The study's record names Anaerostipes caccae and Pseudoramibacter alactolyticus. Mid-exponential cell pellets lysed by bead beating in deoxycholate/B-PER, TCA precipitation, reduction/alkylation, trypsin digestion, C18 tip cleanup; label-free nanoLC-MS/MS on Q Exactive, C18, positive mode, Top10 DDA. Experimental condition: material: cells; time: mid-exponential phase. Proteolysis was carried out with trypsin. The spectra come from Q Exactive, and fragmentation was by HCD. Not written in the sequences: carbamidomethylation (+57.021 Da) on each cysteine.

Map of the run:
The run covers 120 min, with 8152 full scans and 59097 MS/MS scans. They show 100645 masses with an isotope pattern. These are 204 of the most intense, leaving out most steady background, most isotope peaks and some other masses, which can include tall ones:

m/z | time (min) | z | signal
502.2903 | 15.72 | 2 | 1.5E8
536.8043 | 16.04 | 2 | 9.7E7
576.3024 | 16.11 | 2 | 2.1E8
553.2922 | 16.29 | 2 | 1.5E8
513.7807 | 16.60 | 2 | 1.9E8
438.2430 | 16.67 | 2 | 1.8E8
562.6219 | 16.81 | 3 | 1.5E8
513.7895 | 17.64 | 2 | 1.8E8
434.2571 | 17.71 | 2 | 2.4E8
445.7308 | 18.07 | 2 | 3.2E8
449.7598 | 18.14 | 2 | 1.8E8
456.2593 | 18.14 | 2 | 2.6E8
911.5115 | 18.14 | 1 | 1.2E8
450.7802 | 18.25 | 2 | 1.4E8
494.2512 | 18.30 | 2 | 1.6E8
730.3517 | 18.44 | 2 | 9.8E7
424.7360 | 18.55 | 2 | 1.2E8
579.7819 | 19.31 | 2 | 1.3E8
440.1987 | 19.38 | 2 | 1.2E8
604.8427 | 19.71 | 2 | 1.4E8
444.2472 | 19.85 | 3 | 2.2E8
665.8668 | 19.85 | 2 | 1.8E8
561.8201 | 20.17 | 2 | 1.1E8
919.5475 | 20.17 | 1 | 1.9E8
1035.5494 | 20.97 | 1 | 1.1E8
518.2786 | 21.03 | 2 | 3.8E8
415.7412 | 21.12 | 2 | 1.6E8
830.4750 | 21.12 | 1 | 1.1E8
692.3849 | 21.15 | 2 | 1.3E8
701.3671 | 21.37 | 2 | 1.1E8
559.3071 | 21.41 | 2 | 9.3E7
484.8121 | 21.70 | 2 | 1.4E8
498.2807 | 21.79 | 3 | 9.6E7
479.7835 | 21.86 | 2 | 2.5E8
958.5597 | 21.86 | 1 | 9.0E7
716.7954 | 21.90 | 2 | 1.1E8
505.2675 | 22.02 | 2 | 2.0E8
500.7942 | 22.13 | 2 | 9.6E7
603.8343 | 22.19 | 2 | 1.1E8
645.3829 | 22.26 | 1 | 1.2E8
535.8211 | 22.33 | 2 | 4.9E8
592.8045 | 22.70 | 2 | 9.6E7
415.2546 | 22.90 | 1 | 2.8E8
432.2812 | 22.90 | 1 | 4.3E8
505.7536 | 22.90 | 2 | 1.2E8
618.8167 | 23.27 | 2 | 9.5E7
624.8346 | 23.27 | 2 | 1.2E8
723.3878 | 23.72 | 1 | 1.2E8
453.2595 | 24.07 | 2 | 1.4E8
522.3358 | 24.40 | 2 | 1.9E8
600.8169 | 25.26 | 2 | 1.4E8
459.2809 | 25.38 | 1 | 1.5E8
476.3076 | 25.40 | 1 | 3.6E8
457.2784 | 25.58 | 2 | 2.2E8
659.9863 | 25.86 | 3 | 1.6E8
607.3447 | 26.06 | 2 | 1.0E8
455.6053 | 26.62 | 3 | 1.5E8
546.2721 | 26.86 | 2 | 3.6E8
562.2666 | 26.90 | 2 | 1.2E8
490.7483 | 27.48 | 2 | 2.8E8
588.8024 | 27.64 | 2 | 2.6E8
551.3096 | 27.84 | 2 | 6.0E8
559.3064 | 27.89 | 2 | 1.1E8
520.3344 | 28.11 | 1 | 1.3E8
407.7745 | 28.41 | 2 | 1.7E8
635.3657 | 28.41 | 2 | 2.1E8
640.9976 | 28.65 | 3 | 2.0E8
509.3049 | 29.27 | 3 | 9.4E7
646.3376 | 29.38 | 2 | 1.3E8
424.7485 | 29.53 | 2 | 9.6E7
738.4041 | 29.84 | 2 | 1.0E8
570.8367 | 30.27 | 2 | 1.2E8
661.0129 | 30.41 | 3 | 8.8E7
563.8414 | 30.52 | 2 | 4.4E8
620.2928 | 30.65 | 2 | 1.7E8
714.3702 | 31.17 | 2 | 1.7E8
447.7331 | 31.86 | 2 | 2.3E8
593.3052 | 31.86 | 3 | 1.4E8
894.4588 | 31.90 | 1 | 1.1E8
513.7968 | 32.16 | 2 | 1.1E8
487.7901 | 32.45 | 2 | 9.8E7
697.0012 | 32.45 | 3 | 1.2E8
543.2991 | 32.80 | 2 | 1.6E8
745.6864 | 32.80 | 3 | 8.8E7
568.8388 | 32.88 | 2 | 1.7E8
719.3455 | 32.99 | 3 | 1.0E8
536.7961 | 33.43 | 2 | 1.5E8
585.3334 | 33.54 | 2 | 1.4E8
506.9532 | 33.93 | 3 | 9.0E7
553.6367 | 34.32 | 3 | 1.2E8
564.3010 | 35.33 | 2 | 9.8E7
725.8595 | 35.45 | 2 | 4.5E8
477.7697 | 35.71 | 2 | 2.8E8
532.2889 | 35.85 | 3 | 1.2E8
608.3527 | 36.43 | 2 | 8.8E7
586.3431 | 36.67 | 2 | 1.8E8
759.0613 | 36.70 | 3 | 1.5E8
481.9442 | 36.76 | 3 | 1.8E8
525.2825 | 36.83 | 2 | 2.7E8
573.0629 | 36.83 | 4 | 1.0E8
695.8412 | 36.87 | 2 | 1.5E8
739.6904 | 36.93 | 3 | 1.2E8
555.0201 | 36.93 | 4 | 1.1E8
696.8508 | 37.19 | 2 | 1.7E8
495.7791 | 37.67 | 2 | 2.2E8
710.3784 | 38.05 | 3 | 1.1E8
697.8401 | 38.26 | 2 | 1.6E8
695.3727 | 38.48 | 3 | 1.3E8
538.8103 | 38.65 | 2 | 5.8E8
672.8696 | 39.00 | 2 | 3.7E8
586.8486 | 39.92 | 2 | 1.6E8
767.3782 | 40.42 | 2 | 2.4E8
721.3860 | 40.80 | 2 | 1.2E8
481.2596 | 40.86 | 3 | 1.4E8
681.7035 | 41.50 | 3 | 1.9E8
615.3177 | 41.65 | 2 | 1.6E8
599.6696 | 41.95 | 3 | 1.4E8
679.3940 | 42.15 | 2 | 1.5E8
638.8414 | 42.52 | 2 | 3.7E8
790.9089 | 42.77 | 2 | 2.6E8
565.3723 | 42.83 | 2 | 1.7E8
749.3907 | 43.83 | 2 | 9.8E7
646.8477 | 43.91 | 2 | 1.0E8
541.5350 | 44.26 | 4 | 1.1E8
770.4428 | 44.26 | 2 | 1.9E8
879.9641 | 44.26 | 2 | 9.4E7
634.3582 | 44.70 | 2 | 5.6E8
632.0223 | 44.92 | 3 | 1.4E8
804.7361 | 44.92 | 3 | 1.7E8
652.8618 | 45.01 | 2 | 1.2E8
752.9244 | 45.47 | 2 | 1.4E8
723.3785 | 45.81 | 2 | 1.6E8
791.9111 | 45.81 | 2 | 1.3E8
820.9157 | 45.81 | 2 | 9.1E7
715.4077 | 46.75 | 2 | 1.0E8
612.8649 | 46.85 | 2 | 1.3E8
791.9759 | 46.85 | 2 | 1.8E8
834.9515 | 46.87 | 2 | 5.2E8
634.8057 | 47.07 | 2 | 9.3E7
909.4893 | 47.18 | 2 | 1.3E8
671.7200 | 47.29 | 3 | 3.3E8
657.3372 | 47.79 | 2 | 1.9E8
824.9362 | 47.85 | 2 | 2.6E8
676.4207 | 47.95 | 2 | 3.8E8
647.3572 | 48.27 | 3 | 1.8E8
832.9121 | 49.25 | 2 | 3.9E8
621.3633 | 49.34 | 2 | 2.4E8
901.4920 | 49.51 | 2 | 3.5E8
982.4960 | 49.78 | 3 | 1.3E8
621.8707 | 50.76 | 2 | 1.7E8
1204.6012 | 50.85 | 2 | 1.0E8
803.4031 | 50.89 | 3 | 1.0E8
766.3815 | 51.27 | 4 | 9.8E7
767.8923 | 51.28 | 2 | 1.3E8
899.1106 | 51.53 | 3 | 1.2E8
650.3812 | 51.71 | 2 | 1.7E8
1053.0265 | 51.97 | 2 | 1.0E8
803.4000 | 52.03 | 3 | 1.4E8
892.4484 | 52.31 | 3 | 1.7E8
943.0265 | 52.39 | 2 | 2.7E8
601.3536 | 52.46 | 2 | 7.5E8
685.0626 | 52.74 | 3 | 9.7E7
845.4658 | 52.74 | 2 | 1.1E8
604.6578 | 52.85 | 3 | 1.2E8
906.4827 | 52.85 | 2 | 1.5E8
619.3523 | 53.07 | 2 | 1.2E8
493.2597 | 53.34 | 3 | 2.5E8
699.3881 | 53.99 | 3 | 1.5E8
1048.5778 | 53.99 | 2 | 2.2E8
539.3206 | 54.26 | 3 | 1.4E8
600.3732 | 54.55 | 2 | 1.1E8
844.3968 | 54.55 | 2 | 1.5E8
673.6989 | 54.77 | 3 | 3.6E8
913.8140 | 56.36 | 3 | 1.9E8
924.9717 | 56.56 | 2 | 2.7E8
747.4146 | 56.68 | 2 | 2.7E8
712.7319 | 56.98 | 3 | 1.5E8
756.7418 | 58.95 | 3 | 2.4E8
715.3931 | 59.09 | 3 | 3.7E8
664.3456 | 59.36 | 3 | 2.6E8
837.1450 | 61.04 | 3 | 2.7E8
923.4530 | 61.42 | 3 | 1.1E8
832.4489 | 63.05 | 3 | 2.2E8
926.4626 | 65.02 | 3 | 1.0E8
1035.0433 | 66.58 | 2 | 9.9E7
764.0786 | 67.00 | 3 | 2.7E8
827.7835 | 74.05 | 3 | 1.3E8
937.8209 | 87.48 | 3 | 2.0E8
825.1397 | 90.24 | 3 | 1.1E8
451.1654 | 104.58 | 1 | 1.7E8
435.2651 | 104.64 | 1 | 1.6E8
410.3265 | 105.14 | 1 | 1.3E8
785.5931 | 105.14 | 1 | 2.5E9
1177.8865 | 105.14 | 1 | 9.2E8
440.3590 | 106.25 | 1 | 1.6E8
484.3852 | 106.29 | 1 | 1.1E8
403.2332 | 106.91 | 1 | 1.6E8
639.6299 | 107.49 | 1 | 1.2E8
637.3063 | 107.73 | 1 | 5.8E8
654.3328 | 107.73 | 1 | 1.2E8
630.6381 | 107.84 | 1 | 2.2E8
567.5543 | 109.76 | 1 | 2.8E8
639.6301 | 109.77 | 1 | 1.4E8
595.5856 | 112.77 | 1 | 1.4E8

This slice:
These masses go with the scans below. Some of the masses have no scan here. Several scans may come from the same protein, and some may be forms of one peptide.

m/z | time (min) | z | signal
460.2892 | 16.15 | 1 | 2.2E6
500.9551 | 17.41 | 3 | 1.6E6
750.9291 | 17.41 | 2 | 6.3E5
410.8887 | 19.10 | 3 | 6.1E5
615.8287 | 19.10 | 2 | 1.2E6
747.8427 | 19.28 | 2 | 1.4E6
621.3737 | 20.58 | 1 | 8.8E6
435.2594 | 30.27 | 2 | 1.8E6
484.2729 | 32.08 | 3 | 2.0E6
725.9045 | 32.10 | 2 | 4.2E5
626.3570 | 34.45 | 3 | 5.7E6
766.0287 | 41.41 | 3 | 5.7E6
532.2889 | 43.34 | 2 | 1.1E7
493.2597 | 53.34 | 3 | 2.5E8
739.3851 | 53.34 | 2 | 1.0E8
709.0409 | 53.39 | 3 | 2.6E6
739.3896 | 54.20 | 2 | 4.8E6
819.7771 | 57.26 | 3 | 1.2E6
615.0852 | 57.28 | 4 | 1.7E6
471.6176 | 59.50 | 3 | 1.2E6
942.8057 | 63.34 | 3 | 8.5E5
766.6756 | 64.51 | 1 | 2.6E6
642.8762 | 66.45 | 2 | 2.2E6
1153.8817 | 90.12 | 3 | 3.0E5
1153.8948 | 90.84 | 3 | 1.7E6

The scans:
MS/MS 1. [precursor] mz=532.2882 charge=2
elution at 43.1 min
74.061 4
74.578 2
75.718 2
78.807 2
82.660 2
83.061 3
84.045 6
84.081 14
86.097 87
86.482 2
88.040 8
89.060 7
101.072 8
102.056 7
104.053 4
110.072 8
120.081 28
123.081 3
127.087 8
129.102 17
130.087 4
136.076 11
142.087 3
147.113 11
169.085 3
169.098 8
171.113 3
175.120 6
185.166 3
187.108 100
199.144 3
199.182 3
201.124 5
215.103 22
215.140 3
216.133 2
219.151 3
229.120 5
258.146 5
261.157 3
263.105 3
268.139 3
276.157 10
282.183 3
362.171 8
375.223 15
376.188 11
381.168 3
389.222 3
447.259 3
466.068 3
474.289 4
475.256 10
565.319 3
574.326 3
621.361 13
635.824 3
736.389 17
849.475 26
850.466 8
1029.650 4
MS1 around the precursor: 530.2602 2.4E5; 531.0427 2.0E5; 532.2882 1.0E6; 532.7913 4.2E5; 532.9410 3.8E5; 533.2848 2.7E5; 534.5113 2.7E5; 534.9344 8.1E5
Labelled peaks: a_2+ 187.11, immonium L/I 86.10, immonium F 120.08, y_7+ 849.48, b_2+ 215.10, y_6+ 736.39, y_1-H2O+ 129.10, y_3+ 375.22, immonium K-NH3 84.08, y_5+ 621.36, internal LDF 376.19, y_1+ 147.11, y_2+ 276.16, internal VLDF 475.26, internal DFV 362.17, a_1+ 88.04, immonium E 102.06, immonium E-H2O 84.05, internal LD 229.12, y_2-H2O+ 258.15, internal LD-CO 201.12, y_1-NH3+ 130.09, y_4+ 474.29, internal DF 263.11, internal VV 199.14
Ranking:
1) DVLDFVVEK (0.99)

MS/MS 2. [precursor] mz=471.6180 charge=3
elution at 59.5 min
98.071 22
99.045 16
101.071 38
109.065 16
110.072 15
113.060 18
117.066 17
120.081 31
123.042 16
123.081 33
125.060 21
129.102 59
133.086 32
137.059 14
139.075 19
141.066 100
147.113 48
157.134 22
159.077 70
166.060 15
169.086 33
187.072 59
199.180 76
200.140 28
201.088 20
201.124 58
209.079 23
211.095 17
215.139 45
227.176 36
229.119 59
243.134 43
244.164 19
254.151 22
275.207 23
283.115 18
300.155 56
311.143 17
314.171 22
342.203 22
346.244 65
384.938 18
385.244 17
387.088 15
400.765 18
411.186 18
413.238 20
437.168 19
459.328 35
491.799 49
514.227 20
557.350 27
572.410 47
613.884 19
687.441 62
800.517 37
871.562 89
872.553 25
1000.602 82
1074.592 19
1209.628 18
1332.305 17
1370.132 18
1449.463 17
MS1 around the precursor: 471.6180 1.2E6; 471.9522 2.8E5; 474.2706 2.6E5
Labelled peaks: y_8+ 871.56, y_9+ 1000.60, a_2+ 159.08, y_3+ 346.24, y_6+ 687.44, b_2+ 187.07, y_1-H2O+ 129.10, b_3+ 300.16, y_9-H2O++ 491.80, y_1+ 147.11, y_5+ 572.41, y_7+ 800.52, y_4+ 459.33, y_10++ 557.35, y_2+ 275.21, internal LEA 314.17, internal DLL 342.20, b_4+ 413.24, y_11++ 613.88, y_7++ 400.77, a_4+ 385.24
Ranking:
1) ADLLEALDLIAKK (0.99)

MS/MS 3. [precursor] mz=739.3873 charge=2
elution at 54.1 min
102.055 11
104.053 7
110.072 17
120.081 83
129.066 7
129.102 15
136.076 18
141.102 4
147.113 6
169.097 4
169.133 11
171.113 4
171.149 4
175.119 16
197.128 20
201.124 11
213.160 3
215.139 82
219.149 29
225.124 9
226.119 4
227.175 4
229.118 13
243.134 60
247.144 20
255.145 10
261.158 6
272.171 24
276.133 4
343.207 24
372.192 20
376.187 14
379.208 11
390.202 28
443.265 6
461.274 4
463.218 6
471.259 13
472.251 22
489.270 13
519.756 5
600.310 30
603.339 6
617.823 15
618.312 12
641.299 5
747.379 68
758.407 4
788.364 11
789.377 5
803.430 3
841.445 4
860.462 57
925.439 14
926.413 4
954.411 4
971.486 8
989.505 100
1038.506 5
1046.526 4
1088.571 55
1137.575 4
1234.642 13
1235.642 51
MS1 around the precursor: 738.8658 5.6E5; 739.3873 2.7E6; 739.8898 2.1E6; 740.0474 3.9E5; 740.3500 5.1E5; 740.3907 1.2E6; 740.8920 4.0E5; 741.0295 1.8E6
Labelled peaks: y_8+ 989.51, immonium F 120.08, a_2+ 215.14, y_6+ 747.38, b_2+ 243.13, y_7+ 860.46, y_9+ 1088.57, y_10+ 1235.64, y_5+ 600.31, internal FV-CO 219.15, b_3+ 390.20, y_2+ 272.17, y_3+ 343.21, y_4+ 472.25, b_3-H2O+ 372.19, internal FV 247.14, y_1+ 175.12, internal FVE 376.19, b_4+ 489.27, internal VE 229.12, b_4-H2O+ 471.26, b_5+ 618.31, a_1+ 102.06, internal VE-CO 201.12, y_2-NH3+ 255.15, b_2-H2O+ 225.12, y_8-H2O+ 971.49, internal IF 261.16, a_4+ 461.27, internal AP 169.10, internal FQ 276.13, internal AP-CO 141.10
Ranking:
1) EIFVELFQEAPR (0.99)

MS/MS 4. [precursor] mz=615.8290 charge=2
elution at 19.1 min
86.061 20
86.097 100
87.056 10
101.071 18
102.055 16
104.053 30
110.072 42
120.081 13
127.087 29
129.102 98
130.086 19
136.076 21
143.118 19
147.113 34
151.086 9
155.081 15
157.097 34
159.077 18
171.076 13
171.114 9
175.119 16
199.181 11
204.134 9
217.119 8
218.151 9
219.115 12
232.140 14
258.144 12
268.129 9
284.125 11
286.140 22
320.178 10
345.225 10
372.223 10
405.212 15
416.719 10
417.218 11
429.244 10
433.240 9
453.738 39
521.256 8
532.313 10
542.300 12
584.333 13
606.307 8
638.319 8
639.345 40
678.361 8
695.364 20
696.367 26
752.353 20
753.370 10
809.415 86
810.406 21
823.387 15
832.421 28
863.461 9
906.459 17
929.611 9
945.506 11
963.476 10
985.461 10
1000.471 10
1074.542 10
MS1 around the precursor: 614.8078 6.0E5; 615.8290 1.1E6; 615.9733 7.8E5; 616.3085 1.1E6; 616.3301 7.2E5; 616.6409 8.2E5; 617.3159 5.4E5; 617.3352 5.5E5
Labelled peaks: immonium L/I 86.10, a_2+ 129.10, immonium H 110.07, b_2+ 157.10, y_1+ 147.11, y_7+ 832.42, b_3+ 286.14, immonium Y 136.08, y_6+ 695.36, y_1-NH3+ 130.09, immonium E 102.06, a_3+ 258.14, y_8+ 945.51, y_5+ 532.31, y_7++ 416.72, y_9+ 1074.54, immonium N 87.06, y_2+ 218.15, b_3-H2O+ 268.13, y_4+ 433.24
Ranking:
1) GVELHYVNTAK (0.99)

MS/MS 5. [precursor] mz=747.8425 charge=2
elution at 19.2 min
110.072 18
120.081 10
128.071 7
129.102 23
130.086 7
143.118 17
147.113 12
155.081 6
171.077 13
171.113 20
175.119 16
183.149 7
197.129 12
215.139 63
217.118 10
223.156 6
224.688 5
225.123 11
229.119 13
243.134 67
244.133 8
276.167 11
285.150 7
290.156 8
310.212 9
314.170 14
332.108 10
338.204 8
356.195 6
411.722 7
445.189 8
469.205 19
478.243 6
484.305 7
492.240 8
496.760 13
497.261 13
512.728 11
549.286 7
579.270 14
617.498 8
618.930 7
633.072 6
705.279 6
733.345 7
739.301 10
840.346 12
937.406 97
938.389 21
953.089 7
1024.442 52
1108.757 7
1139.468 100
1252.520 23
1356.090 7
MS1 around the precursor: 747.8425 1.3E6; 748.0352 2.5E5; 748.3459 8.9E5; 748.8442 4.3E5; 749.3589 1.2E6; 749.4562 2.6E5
Labelled peaks: y_10+ 1139.47, y_8+ 937.41, b_2+ 243.13, a_2+ 215.14, y_9+ 1024.44, y_8++ 469.21, y_1+ 175.12, y_5+ 579.27, internal ID 229.12, y_7+ 840.35, y_9++ 512.73, y_2+ 276.17, b_2-H2O+ 225.12, y_6+ 739.30, y_4+ 492.24, b_3-H2O+ 338.20
Ranking:
1) ELIDSPTCSSETR (0.99)

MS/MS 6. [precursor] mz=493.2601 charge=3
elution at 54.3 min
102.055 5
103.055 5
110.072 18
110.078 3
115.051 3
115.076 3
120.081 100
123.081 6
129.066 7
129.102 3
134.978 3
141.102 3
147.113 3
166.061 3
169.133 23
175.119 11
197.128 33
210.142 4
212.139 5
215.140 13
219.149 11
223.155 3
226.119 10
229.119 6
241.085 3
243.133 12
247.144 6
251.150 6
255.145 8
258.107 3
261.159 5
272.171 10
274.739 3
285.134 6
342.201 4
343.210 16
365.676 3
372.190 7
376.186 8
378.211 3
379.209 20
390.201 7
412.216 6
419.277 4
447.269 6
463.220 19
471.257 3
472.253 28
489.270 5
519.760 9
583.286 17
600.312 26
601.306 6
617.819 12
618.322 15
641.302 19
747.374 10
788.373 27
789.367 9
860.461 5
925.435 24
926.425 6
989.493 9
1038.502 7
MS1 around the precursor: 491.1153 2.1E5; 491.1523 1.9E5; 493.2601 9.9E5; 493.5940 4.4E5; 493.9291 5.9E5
The same neutral mass as scan 3, at another charge and at about the same time. The peaks in common include that scan's y_1+, y_2+, y_3+, y_4+, y_5+, y_6+, y_7+ and y_8+.
Labelled peaks: immonium F 120.08, y_4+ 472.25, y_5+ 600.31, y_5-NH3+ 583.29, y_3+ 343.21, b_5+ 618.32, a_2+ 215.14, b_2+ 243.13, y_1+ 175.12, internal FV-CO 219.15, y_6+ 747.37, y_2+ 272.17, y_8+ 989.49, y_2-NH3+ 255.15, internal FVE 376.19, b_3+ 390.20, b_3-H2O+ 372.19, internal VE 229.12, internal FV 247.14, internal IF 261.16, y_7+ 860.46, b_4+ 489.27, a_1+ 102.06, internal VEL 342.20, b_4-H2O+ 471.26, y_6-NH3++ 365.68, internal QE 258.11
Ranking:
1) EIFVELFQEAPR (0.99)

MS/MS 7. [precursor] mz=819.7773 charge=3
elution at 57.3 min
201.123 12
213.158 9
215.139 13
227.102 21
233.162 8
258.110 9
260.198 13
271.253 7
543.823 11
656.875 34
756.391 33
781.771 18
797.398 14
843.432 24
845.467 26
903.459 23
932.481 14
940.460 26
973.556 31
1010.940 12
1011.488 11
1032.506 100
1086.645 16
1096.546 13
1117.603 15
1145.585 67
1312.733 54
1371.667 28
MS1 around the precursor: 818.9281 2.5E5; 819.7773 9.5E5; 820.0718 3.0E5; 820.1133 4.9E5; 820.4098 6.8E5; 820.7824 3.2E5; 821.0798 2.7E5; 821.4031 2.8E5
Labelled peaks: b_8+ 1032.51, b_9+ 1145.59, y_11+ 1312.73, y_11++ 656.88, b_6+ 756.39, y_8+ 973.56, b_11+ 1371.67, y_7+ 845.47, b_7+ 903.46, internal PE 227.10, y_9+ 1086.65, y_2+ 260.20, a_2+ 201.12, y_9++ 543.82, internal VL 213.16
Ranking:
1) DIRLEEFELPEIKEDEVLLK (0.90)

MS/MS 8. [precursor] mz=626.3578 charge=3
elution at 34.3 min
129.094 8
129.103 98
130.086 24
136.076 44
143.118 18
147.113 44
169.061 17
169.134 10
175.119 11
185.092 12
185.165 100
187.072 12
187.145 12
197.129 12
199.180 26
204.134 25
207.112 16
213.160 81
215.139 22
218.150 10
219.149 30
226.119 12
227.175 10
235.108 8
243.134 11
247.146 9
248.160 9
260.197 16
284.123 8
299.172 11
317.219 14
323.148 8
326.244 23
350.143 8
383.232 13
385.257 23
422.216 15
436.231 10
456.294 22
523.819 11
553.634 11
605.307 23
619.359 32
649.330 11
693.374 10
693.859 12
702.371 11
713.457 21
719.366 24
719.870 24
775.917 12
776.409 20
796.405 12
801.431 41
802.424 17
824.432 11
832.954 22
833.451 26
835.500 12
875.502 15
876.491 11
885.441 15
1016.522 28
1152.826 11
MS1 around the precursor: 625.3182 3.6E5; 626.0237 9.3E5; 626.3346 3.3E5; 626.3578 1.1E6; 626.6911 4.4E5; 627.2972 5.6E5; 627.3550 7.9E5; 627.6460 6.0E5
Labelled peaks: a_2+ 185.17, y_1-H2O+ 129.10, b_2+ 213.16, y_1+ 147.11, y_7+ 801.43, y_9+ 1016.52, y_2+ 204.13, y_14++ iso1 719.87, y_14++ 719.37, y_1-NH3+ 130.09, b_3+ 326.24, y_5+ 605.31, y_3+ 317.22, y_15++ 775.92, internal QIG 299.17, internal GAGH 323.15
Ranking:
1) LVILGAGHVSQPVCQIGK isolated at M+1 (0.99)

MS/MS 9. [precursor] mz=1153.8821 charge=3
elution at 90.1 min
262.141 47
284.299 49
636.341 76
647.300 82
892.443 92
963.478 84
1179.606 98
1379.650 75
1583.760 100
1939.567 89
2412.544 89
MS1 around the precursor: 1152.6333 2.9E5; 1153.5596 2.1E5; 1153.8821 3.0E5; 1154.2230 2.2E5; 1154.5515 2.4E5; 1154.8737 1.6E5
Labelled peaks: y_16+ 1583.76, y_9+ 892.44, y_10+ 963.48, y_6+ 636.34, y_14+ 1379.65, y_2+ 262.14
Ranking:
1) YIAELEEDIM[+15.9949]PIDTLIGFAESEAGAQVFGADK isolated at M+1 (0.55)
2) YIAELEEDIMP[+15.9949]IDTLIGFAESEAGAQVFGADK isolated at M+1 (0.05)

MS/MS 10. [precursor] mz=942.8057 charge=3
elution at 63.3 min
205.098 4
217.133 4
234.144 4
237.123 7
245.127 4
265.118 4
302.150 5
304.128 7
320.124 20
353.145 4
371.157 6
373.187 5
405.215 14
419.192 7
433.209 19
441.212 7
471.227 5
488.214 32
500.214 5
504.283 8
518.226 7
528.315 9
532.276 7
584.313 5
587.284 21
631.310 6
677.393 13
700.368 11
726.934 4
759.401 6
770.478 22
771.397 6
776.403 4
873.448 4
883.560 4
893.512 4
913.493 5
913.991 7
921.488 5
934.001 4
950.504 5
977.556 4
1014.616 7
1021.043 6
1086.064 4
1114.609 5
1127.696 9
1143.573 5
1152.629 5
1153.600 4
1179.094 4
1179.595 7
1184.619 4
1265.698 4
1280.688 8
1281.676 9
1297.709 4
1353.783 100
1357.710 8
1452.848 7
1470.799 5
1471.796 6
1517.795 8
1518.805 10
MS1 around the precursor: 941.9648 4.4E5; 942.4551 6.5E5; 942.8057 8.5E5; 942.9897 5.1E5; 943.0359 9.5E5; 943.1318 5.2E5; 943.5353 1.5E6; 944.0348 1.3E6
Labelled peaks: y_13+ 1357.71, b_3-H2O+ 304.13, y_23++ iso1 1179.60, a_2+ 237.12, y_18++ iso1 913.99, y_14+ iso1 1471.80, y_14+ 1470.80, y_18++ 913.49, y_22++ 1143.57, y_23++ 1179.09, b_2+ 265.12, y_2+ 234.14, y_21++ 1086.06
Ranking:
1) YTGFADMDVANAVLGGEHGVM[+15.9949]LTILSK isolated at M+1 (0.90)

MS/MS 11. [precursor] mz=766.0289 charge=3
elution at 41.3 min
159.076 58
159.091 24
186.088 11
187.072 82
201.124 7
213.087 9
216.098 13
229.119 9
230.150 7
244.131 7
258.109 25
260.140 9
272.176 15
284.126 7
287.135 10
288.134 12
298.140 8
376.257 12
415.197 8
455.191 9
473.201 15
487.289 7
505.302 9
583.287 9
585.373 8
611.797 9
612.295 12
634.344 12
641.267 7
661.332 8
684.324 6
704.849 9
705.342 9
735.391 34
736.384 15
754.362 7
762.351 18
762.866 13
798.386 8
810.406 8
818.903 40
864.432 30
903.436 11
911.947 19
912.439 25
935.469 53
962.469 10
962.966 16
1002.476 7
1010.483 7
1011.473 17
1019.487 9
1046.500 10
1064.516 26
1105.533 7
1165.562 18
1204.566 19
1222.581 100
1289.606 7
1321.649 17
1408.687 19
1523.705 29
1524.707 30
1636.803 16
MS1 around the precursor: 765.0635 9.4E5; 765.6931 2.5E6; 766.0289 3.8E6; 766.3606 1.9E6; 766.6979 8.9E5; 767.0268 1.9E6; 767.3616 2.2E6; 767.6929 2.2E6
Labelled peaks: y_11+ 1222.58, b_2+ 187.07, a_2+ 159.08, y_8+ 935.47, y_15++ 818.90, y_6+ 735.39, y_14+ iso1 1524.71, y_7+ 864.43, y_14+ 1523.71, y_9+ 1064.52, b_3+ 258.11, immonium W 159.09, y_11-H2O+ 1204.57, y_13+ 1408.69, y_16++ 911.95, y_10+ 1165.56, y_14++ 762.35, y_12+ 1321.65, y_17++ iso1 962.97, y_15+ 1636.80, b_5+ 473.20, internal NT 216.10, y_5+ 634.34, internal TW 288.13, y_11++ iso1 612.30, y_3+ 376.26, internal AN 186.09, y_16-NH3++ 903.44, y_17++ 962.47, y_9-H2O+ 1046.50, internal ANT 287.14, internal LD 229.12, y_11++ 611.80, y_4+ 505.30, internal TW-CO 260.14, y_13++ 704.85, b_5-H2O+ 455.19, y_10++ 583.29, y_18++ 1019.49, y_12++ 661.33, internal WLD 415.20, y_18-H2O++ 1010.48, b_6-H2O+ 641.27, internal TK 230.15, b_7-H2O+ 754.36, internal LD-CO 201.12, y_4-H2O+ 487.29, internal SVG 244.13
Ranking:
1) DAANTWLDSVGTEAETEETKK isolated at M+1 (0.99)

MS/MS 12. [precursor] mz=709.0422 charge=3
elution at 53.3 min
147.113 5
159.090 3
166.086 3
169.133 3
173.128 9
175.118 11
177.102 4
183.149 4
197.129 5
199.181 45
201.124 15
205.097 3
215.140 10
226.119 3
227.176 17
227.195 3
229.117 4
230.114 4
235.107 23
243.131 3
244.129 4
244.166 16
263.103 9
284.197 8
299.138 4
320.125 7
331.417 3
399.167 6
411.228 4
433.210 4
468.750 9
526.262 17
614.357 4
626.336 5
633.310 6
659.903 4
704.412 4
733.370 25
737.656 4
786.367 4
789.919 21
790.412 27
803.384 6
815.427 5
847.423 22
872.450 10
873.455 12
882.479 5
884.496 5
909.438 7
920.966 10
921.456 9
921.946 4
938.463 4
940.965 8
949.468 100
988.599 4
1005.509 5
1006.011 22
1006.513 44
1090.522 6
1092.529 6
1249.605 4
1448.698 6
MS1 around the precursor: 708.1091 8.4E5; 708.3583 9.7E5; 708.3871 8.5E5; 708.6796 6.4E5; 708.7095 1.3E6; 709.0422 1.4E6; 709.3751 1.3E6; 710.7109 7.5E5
Labelled peaks: y_16++ 949.47, a_2+ 199.18, y_17++ iso1 1006.51, y_12++ 733.37, internal FD-CO 235.11, y_14++ 847.42, y_17++ 1006.01, y_8++ 526.26, b_2+ 227.18, internal TV 201.12, y_1+ 175.12, internal IT 215.14, y_15++ 920.97, internal FD 263.10, y_7++ 468.75, internal TV-CO 173.13, b_3+ 284.20, internal GFD 320.13, y_10++ 633.31, y_12-NH3+ 1448.70, internal IT-H2O 197.13, internal LGFD 433.21, internal GF-CO 177.10, internal DI 229.12, internal GF 205.10
Ranking:
1) ILGFDITVVDDREEFVTR isolated at M+1 (0.99)

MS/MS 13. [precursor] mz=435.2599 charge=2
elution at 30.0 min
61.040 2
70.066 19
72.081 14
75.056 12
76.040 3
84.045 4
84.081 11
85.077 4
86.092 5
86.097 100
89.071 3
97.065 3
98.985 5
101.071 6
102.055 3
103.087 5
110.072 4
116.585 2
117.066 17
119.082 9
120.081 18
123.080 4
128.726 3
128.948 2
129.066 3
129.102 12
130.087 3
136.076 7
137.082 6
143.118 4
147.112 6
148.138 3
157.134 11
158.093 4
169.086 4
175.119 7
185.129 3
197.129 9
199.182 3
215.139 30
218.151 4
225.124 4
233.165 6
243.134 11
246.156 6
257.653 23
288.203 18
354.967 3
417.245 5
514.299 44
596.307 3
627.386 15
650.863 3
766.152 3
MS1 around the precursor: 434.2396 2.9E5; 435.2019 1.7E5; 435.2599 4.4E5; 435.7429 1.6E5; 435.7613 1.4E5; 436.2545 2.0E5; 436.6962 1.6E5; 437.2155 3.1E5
Labelled peaks: immonium L/I 86.10, y_4+ 514.30, a_2+ 215.14, y_4++ 257.65, immonium P 70.07, y_2+ 288.20, y_5+ 627.39, b_2+ 243.13, y_1+ 175.12, y_3+ 417.25, b_2-H2O+ 225.12, y_1-NH3+ 158.09, immonium E-H2O 84.05, a_1+ 102.06
Ranking:
1) EILPELR (0.95)

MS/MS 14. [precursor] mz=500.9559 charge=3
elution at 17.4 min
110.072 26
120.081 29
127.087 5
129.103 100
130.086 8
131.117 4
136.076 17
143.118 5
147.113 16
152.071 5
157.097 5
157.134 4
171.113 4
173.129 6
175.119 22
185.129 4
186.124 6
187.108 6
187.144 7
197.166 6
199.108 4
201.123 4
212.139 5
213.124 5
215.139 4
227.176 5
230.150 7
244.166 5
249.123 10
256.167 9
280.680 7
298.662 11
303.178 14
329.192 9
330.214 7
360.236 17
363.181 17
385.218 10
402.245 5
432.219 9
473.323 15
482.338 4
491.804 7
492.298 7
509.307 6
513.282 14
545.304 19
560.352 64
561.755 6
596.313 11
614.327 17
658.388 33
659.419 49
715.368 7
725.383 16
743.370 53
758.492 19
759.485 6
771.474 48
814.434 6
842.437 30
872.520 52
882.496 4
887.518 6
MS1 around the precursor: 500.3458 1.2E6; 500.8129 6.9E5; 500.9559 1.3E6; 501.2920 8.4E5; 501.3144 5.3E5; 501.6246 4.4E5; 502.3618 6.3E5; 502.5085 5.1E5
Labelled peaks: y_5+ 560.35, b_6+ 743.37, y_6+ 659.42, b_7+ 842.44, b_2-NH3++ 120.08, y_1+ 175.12, y_7+ 758.49, b_6-H2O++ 363.18, y_3+ 360.24, b_5+ 614.33, y_4+ 473.32, b_4+ 513.28, b_5-H2O+ 596.31, b_5-H2O++ 298.66, b_3+ 385.22, y_5++ 280.68, y_6++ 330.21, internal SI-CO 173.13, internal GK 186.12, internal VS 187.11, internal IG-CO 143.12, internal IG 171.11, internal SI 201.12
Ranking:
1) RVEQTEVVSIGKR (0.99)
Likely interfering peptide: KTILIEQR [z=2] - b_2+ 230.15, y_2+ 303.18, y_3+ 432.22, y_4+ 545.30, y_5+ 658.39, y_6+ 771.47, y_7+ 872.52

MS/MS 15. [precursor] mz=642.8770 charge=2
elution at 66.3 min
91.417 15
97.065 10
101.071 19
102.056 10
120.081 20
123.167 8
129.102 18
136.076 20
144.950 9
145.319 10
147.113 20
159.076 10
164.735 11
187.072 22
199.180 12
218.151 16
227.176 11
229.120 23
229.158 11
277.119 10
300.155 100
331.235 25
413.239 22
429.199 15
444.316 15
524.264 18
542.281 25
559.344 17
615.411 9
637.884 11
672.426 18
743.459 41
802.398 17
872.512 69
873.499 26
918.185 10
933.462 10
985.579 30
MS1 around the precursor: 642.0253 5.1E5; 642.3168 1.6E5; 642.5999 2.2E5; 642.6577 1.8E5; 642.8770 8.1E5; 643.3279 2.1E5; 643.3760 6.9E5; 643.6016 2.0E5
Against scan 2, the neutral mass is about 128.09 Da lighter. The peaks in common include scan 2's b_2+, b_3+, b_4+ and y_1+. Moved by the same mass: scan 2's y_3+ to 218.15 (y_2+ here), y_4+ to 331.24 (y_3+ here), y_5+ to 444.32 (y_4+ here), y_6+ to 559.34 (y_5+ here), y_7+ to 672.43 (y_6+ here).
Labelled peaks: b_3+ 300.16, y_8+ 872.51, y_7+ 743.46, y_9+ 985.58, b_5+ 542.28, y_3+ 331.24, internal DL 229.12, b_4+ 413.24, b_2+ 187.07, y_1+ 147.11, y_1-H2O+ 129.10, y_6+ 672.43, b_5-H2O+ 524.26, y_5+ 559.34, y_2+ 218.15, y_4+ 444.32, internal EALD 429.20, internal LL-CO 199.18, internal LL 227.18, a_2+ 159.08, immonium E 102.06
Ranking:
1) ADLLEALDLIAK (0.99)

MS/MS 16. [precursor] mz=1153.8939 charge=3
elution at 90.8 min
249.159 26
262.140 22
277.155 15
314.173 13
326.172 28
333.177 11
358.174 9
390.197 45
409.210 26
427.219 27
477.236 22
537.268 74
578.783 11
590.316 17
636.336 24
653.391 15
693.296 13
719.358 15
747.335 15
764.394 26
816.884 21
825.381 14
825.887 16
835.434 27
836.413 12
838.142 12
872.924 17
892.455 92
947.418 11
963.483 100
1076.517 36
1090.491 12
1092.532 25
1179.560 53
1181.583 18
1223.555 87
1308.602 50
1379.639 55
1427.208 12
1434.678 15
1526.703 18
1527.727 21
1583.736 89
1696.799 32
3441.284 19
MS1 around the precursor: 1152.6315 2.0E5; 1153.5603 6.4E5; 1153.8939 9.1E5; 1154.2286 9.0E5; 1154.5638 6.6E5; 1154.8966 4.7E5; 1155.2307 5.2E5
Labelled peaks: y_10+ 963.48, y_9+ 892.46, y_16+ 1583.74, b_10+ 1223.56, y_5+ 537.27, y_14+ 1379.64, y_12+ 1179.56, y_13+ 1308.60, y_4+ 390.20, b_9+ 1076.52, y_17+ 1696.80, internal PID 326.17, internal PIDT 427.22, y_8+ 835.43, y_8-H2O++ 409.21, y_7+ 764.39, a_2+ 249.16, y_11+ 1092.53, y_6+ 636.34, b_4+ 477.24, y_2+ 262.14, y_15+ 1526.70, b_5+ 590.32, b_6+ 719.36, b_2+ 277.16, internal PIDTLI 653.39, internal IAE 314.17, y_3+ 333.18
Ranking:
1) YIAELEEDIM[+15.9949]PIDTLIGFAESEAGAQVFGADK isolated at M+1 (0.98)

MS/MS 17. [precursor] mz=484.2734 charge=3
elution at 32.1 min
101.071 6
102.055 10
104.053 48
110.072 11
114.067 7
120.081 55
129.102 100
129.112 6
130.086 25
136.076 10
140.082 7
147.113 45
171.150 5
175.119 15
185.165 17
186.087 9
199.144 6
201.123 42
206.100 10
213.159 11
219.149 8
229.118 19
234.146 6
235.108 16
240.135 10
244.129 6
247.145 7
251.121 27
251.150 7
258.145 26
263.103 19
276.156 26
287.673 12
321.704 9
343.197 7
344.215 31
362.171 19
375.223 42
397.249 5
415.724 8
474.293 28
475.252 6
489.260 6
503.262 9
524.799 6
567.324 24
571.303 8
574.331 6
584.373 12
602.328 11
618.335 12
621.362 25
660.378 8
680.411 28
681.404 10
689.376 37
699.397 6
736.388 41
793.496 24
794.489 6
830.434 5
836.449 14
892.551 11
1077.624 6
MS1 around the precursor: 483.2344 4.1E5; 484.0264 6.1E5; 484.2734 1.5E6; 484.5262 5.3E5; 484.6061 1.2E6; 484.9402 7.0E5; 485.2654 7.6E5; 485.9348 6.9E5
Compared with scan 1, this peptide measures about 387.24 Da heavier. The peaks in common include scan 1's y_1+, y_2+, y_3+, y_4+, y_5+ and y_6+. Shifted by that mass: scan 1's b_2+ to 602.33 (b_5+ here).
Labelled peaks: y_1-H2O+ 129.10, immonium F 120.08, immonium M 104.05, y_1+ 147.11, y_3+ 375.22, y_6+ 736.39, y_4+ 474.29, y_2-H2O+ 258.15, y_2+ 276.16, y_1-NH3+ 130.09, y_5+ 621.36, internal DFV 362.17, b_5+ 602.33, immonium E 102.06, b_4+ 503.26, b_7++ 415.72, y_11++ 660.38, internal KDV 343.20, b_8++ 489.26, internal VLDF 475.25, b_7+ 830.43
Ranking:
1) MKKDVLDFVVEK (0.99)

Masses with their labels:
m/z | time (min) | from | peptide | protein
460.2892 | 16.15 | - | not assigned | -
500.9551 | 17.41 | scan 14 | RVEQTEVVSIGKR | Xanthine dehydrogenase accessory factor (B0MJD8)
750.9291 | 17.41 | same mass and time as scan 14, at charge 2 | RVEQTEVVSIGKR | Xanthine dehydrogenase accessory factor (B0MJD8)
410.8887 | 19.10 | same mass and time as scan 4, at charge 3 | GVELHYVNTAK | GroES-like protein (B0MBD6)
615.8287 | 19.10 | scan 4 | GVELHYVNTAK | GroES-like protein (B0MBD6)
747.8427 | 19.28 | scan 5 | ELIDSPTCSSETR | Molecular chaperone Hsp90 (B0MJ31)
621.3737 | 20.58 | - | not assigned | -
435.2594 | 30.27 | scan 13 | EILPELR | Xanthine dehydrogenase accessory factor (B0MJD8)
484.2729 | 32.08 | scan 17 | MKKDVLDFVVEK | Molecular chaperone Hsp90 (B0MJ31)
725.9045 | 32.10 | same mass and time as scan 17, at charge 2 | MKKDVLDFVVEK | Molecular chaperone Hsp90 (B0MJ31)
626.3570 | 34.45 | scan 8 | LVILGAGHVSQPVCQIGK isolated at M+1 | Xanthine dehydrogenase accessory factor (B0MJD8)
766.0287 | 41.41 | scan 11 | DAANTWLDSVGTEAETEETKK isolated at M+1 | Molecular chaperone Hsp90 (B0MJ31)
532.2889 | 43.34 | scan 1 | DVLDFVVEK | Molecular chaperone Hsp90 (B0MJ31)
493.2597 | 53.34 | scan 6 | EIFVELFQEAPR | Xanthine dehydrogenase accessory factor (B0MJD8)
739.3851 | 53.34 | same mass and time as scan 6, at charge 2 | EIFVELFQEAPR | Xanthine dehydrogenase accessory factor (B0MJD8)
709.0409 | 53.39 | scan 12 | ILGFDITVVDDREEFVTR isolated at M+1 | Xanthine dehydrogenase accessory factor (B0MJD8)
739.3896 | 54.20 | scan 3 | EIFVELFQEAPR | Xanthine dehydrogenase accessory factor (B0MJD8)
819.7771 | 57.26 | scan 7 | DIRLEEFELPEIKEDEVLLK | GroES-like protein (B0MBD6)
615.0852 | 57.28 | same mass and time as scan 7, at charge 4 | DIRLEEFELPEIKEDEVLLK | GroES-like protein (B0MBD6)
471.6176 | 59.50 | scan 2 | ADLLEALDLIAKK | GroES-like protein (B0MBD6)
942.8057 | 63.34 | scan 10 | YTGFADMDVANAVLGGEHGVM[+15.9949]LTILSK isolated at M+1 | Xanthine dehydrogenase accessory factor (B0MJD8)
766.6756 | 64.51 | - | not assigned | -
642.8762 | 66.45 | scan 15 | ADLLEALDLIAK | GroES-like protein (B0MBD6)
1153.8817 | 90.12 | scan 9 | YIAELEEDIM[+15.9949]PIDTLIGFAESEAGAQVFGADK isolated at M+1 (uncertain) | Molecular chaperone Hsp90 (B0MJ31), if the peptide is right
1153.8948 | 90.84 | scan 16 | YIAELEEDIM[+15.9949]PIDTLIGFAESEAGAQVFGADK isolated at M+1 | Molecular chaperone Hsp90 (B0MJ31)

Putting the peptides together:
- Scans 1, 5, 11, 16 and 17: 5 peptides of Molecular chaperone Hsp90 (ANACAC_03636, B0MJ31, Anaerostipes caccae). These scans cover residues 1-12 and 15-80 of its 117 residues. Scan 9 may belong here too.
- Scans 2, 4, 7 and 15: 4 peptides of GroES-like protein (ANACAC_00863, B0MBD6, Anaerostipes caccae). These scans cover residues 13-32, 230-240 and 319-331 of its 417 residues.
- Scans 3, 6, 8, 10, 12, 13 and 14: 6 peptides of Xanthine dehydrogenase accessory factor (ANACAC_03750, B0MJD8, Anaerostipes caccae). These scans cover residues 38-105 and 220-246 of its 319 residues.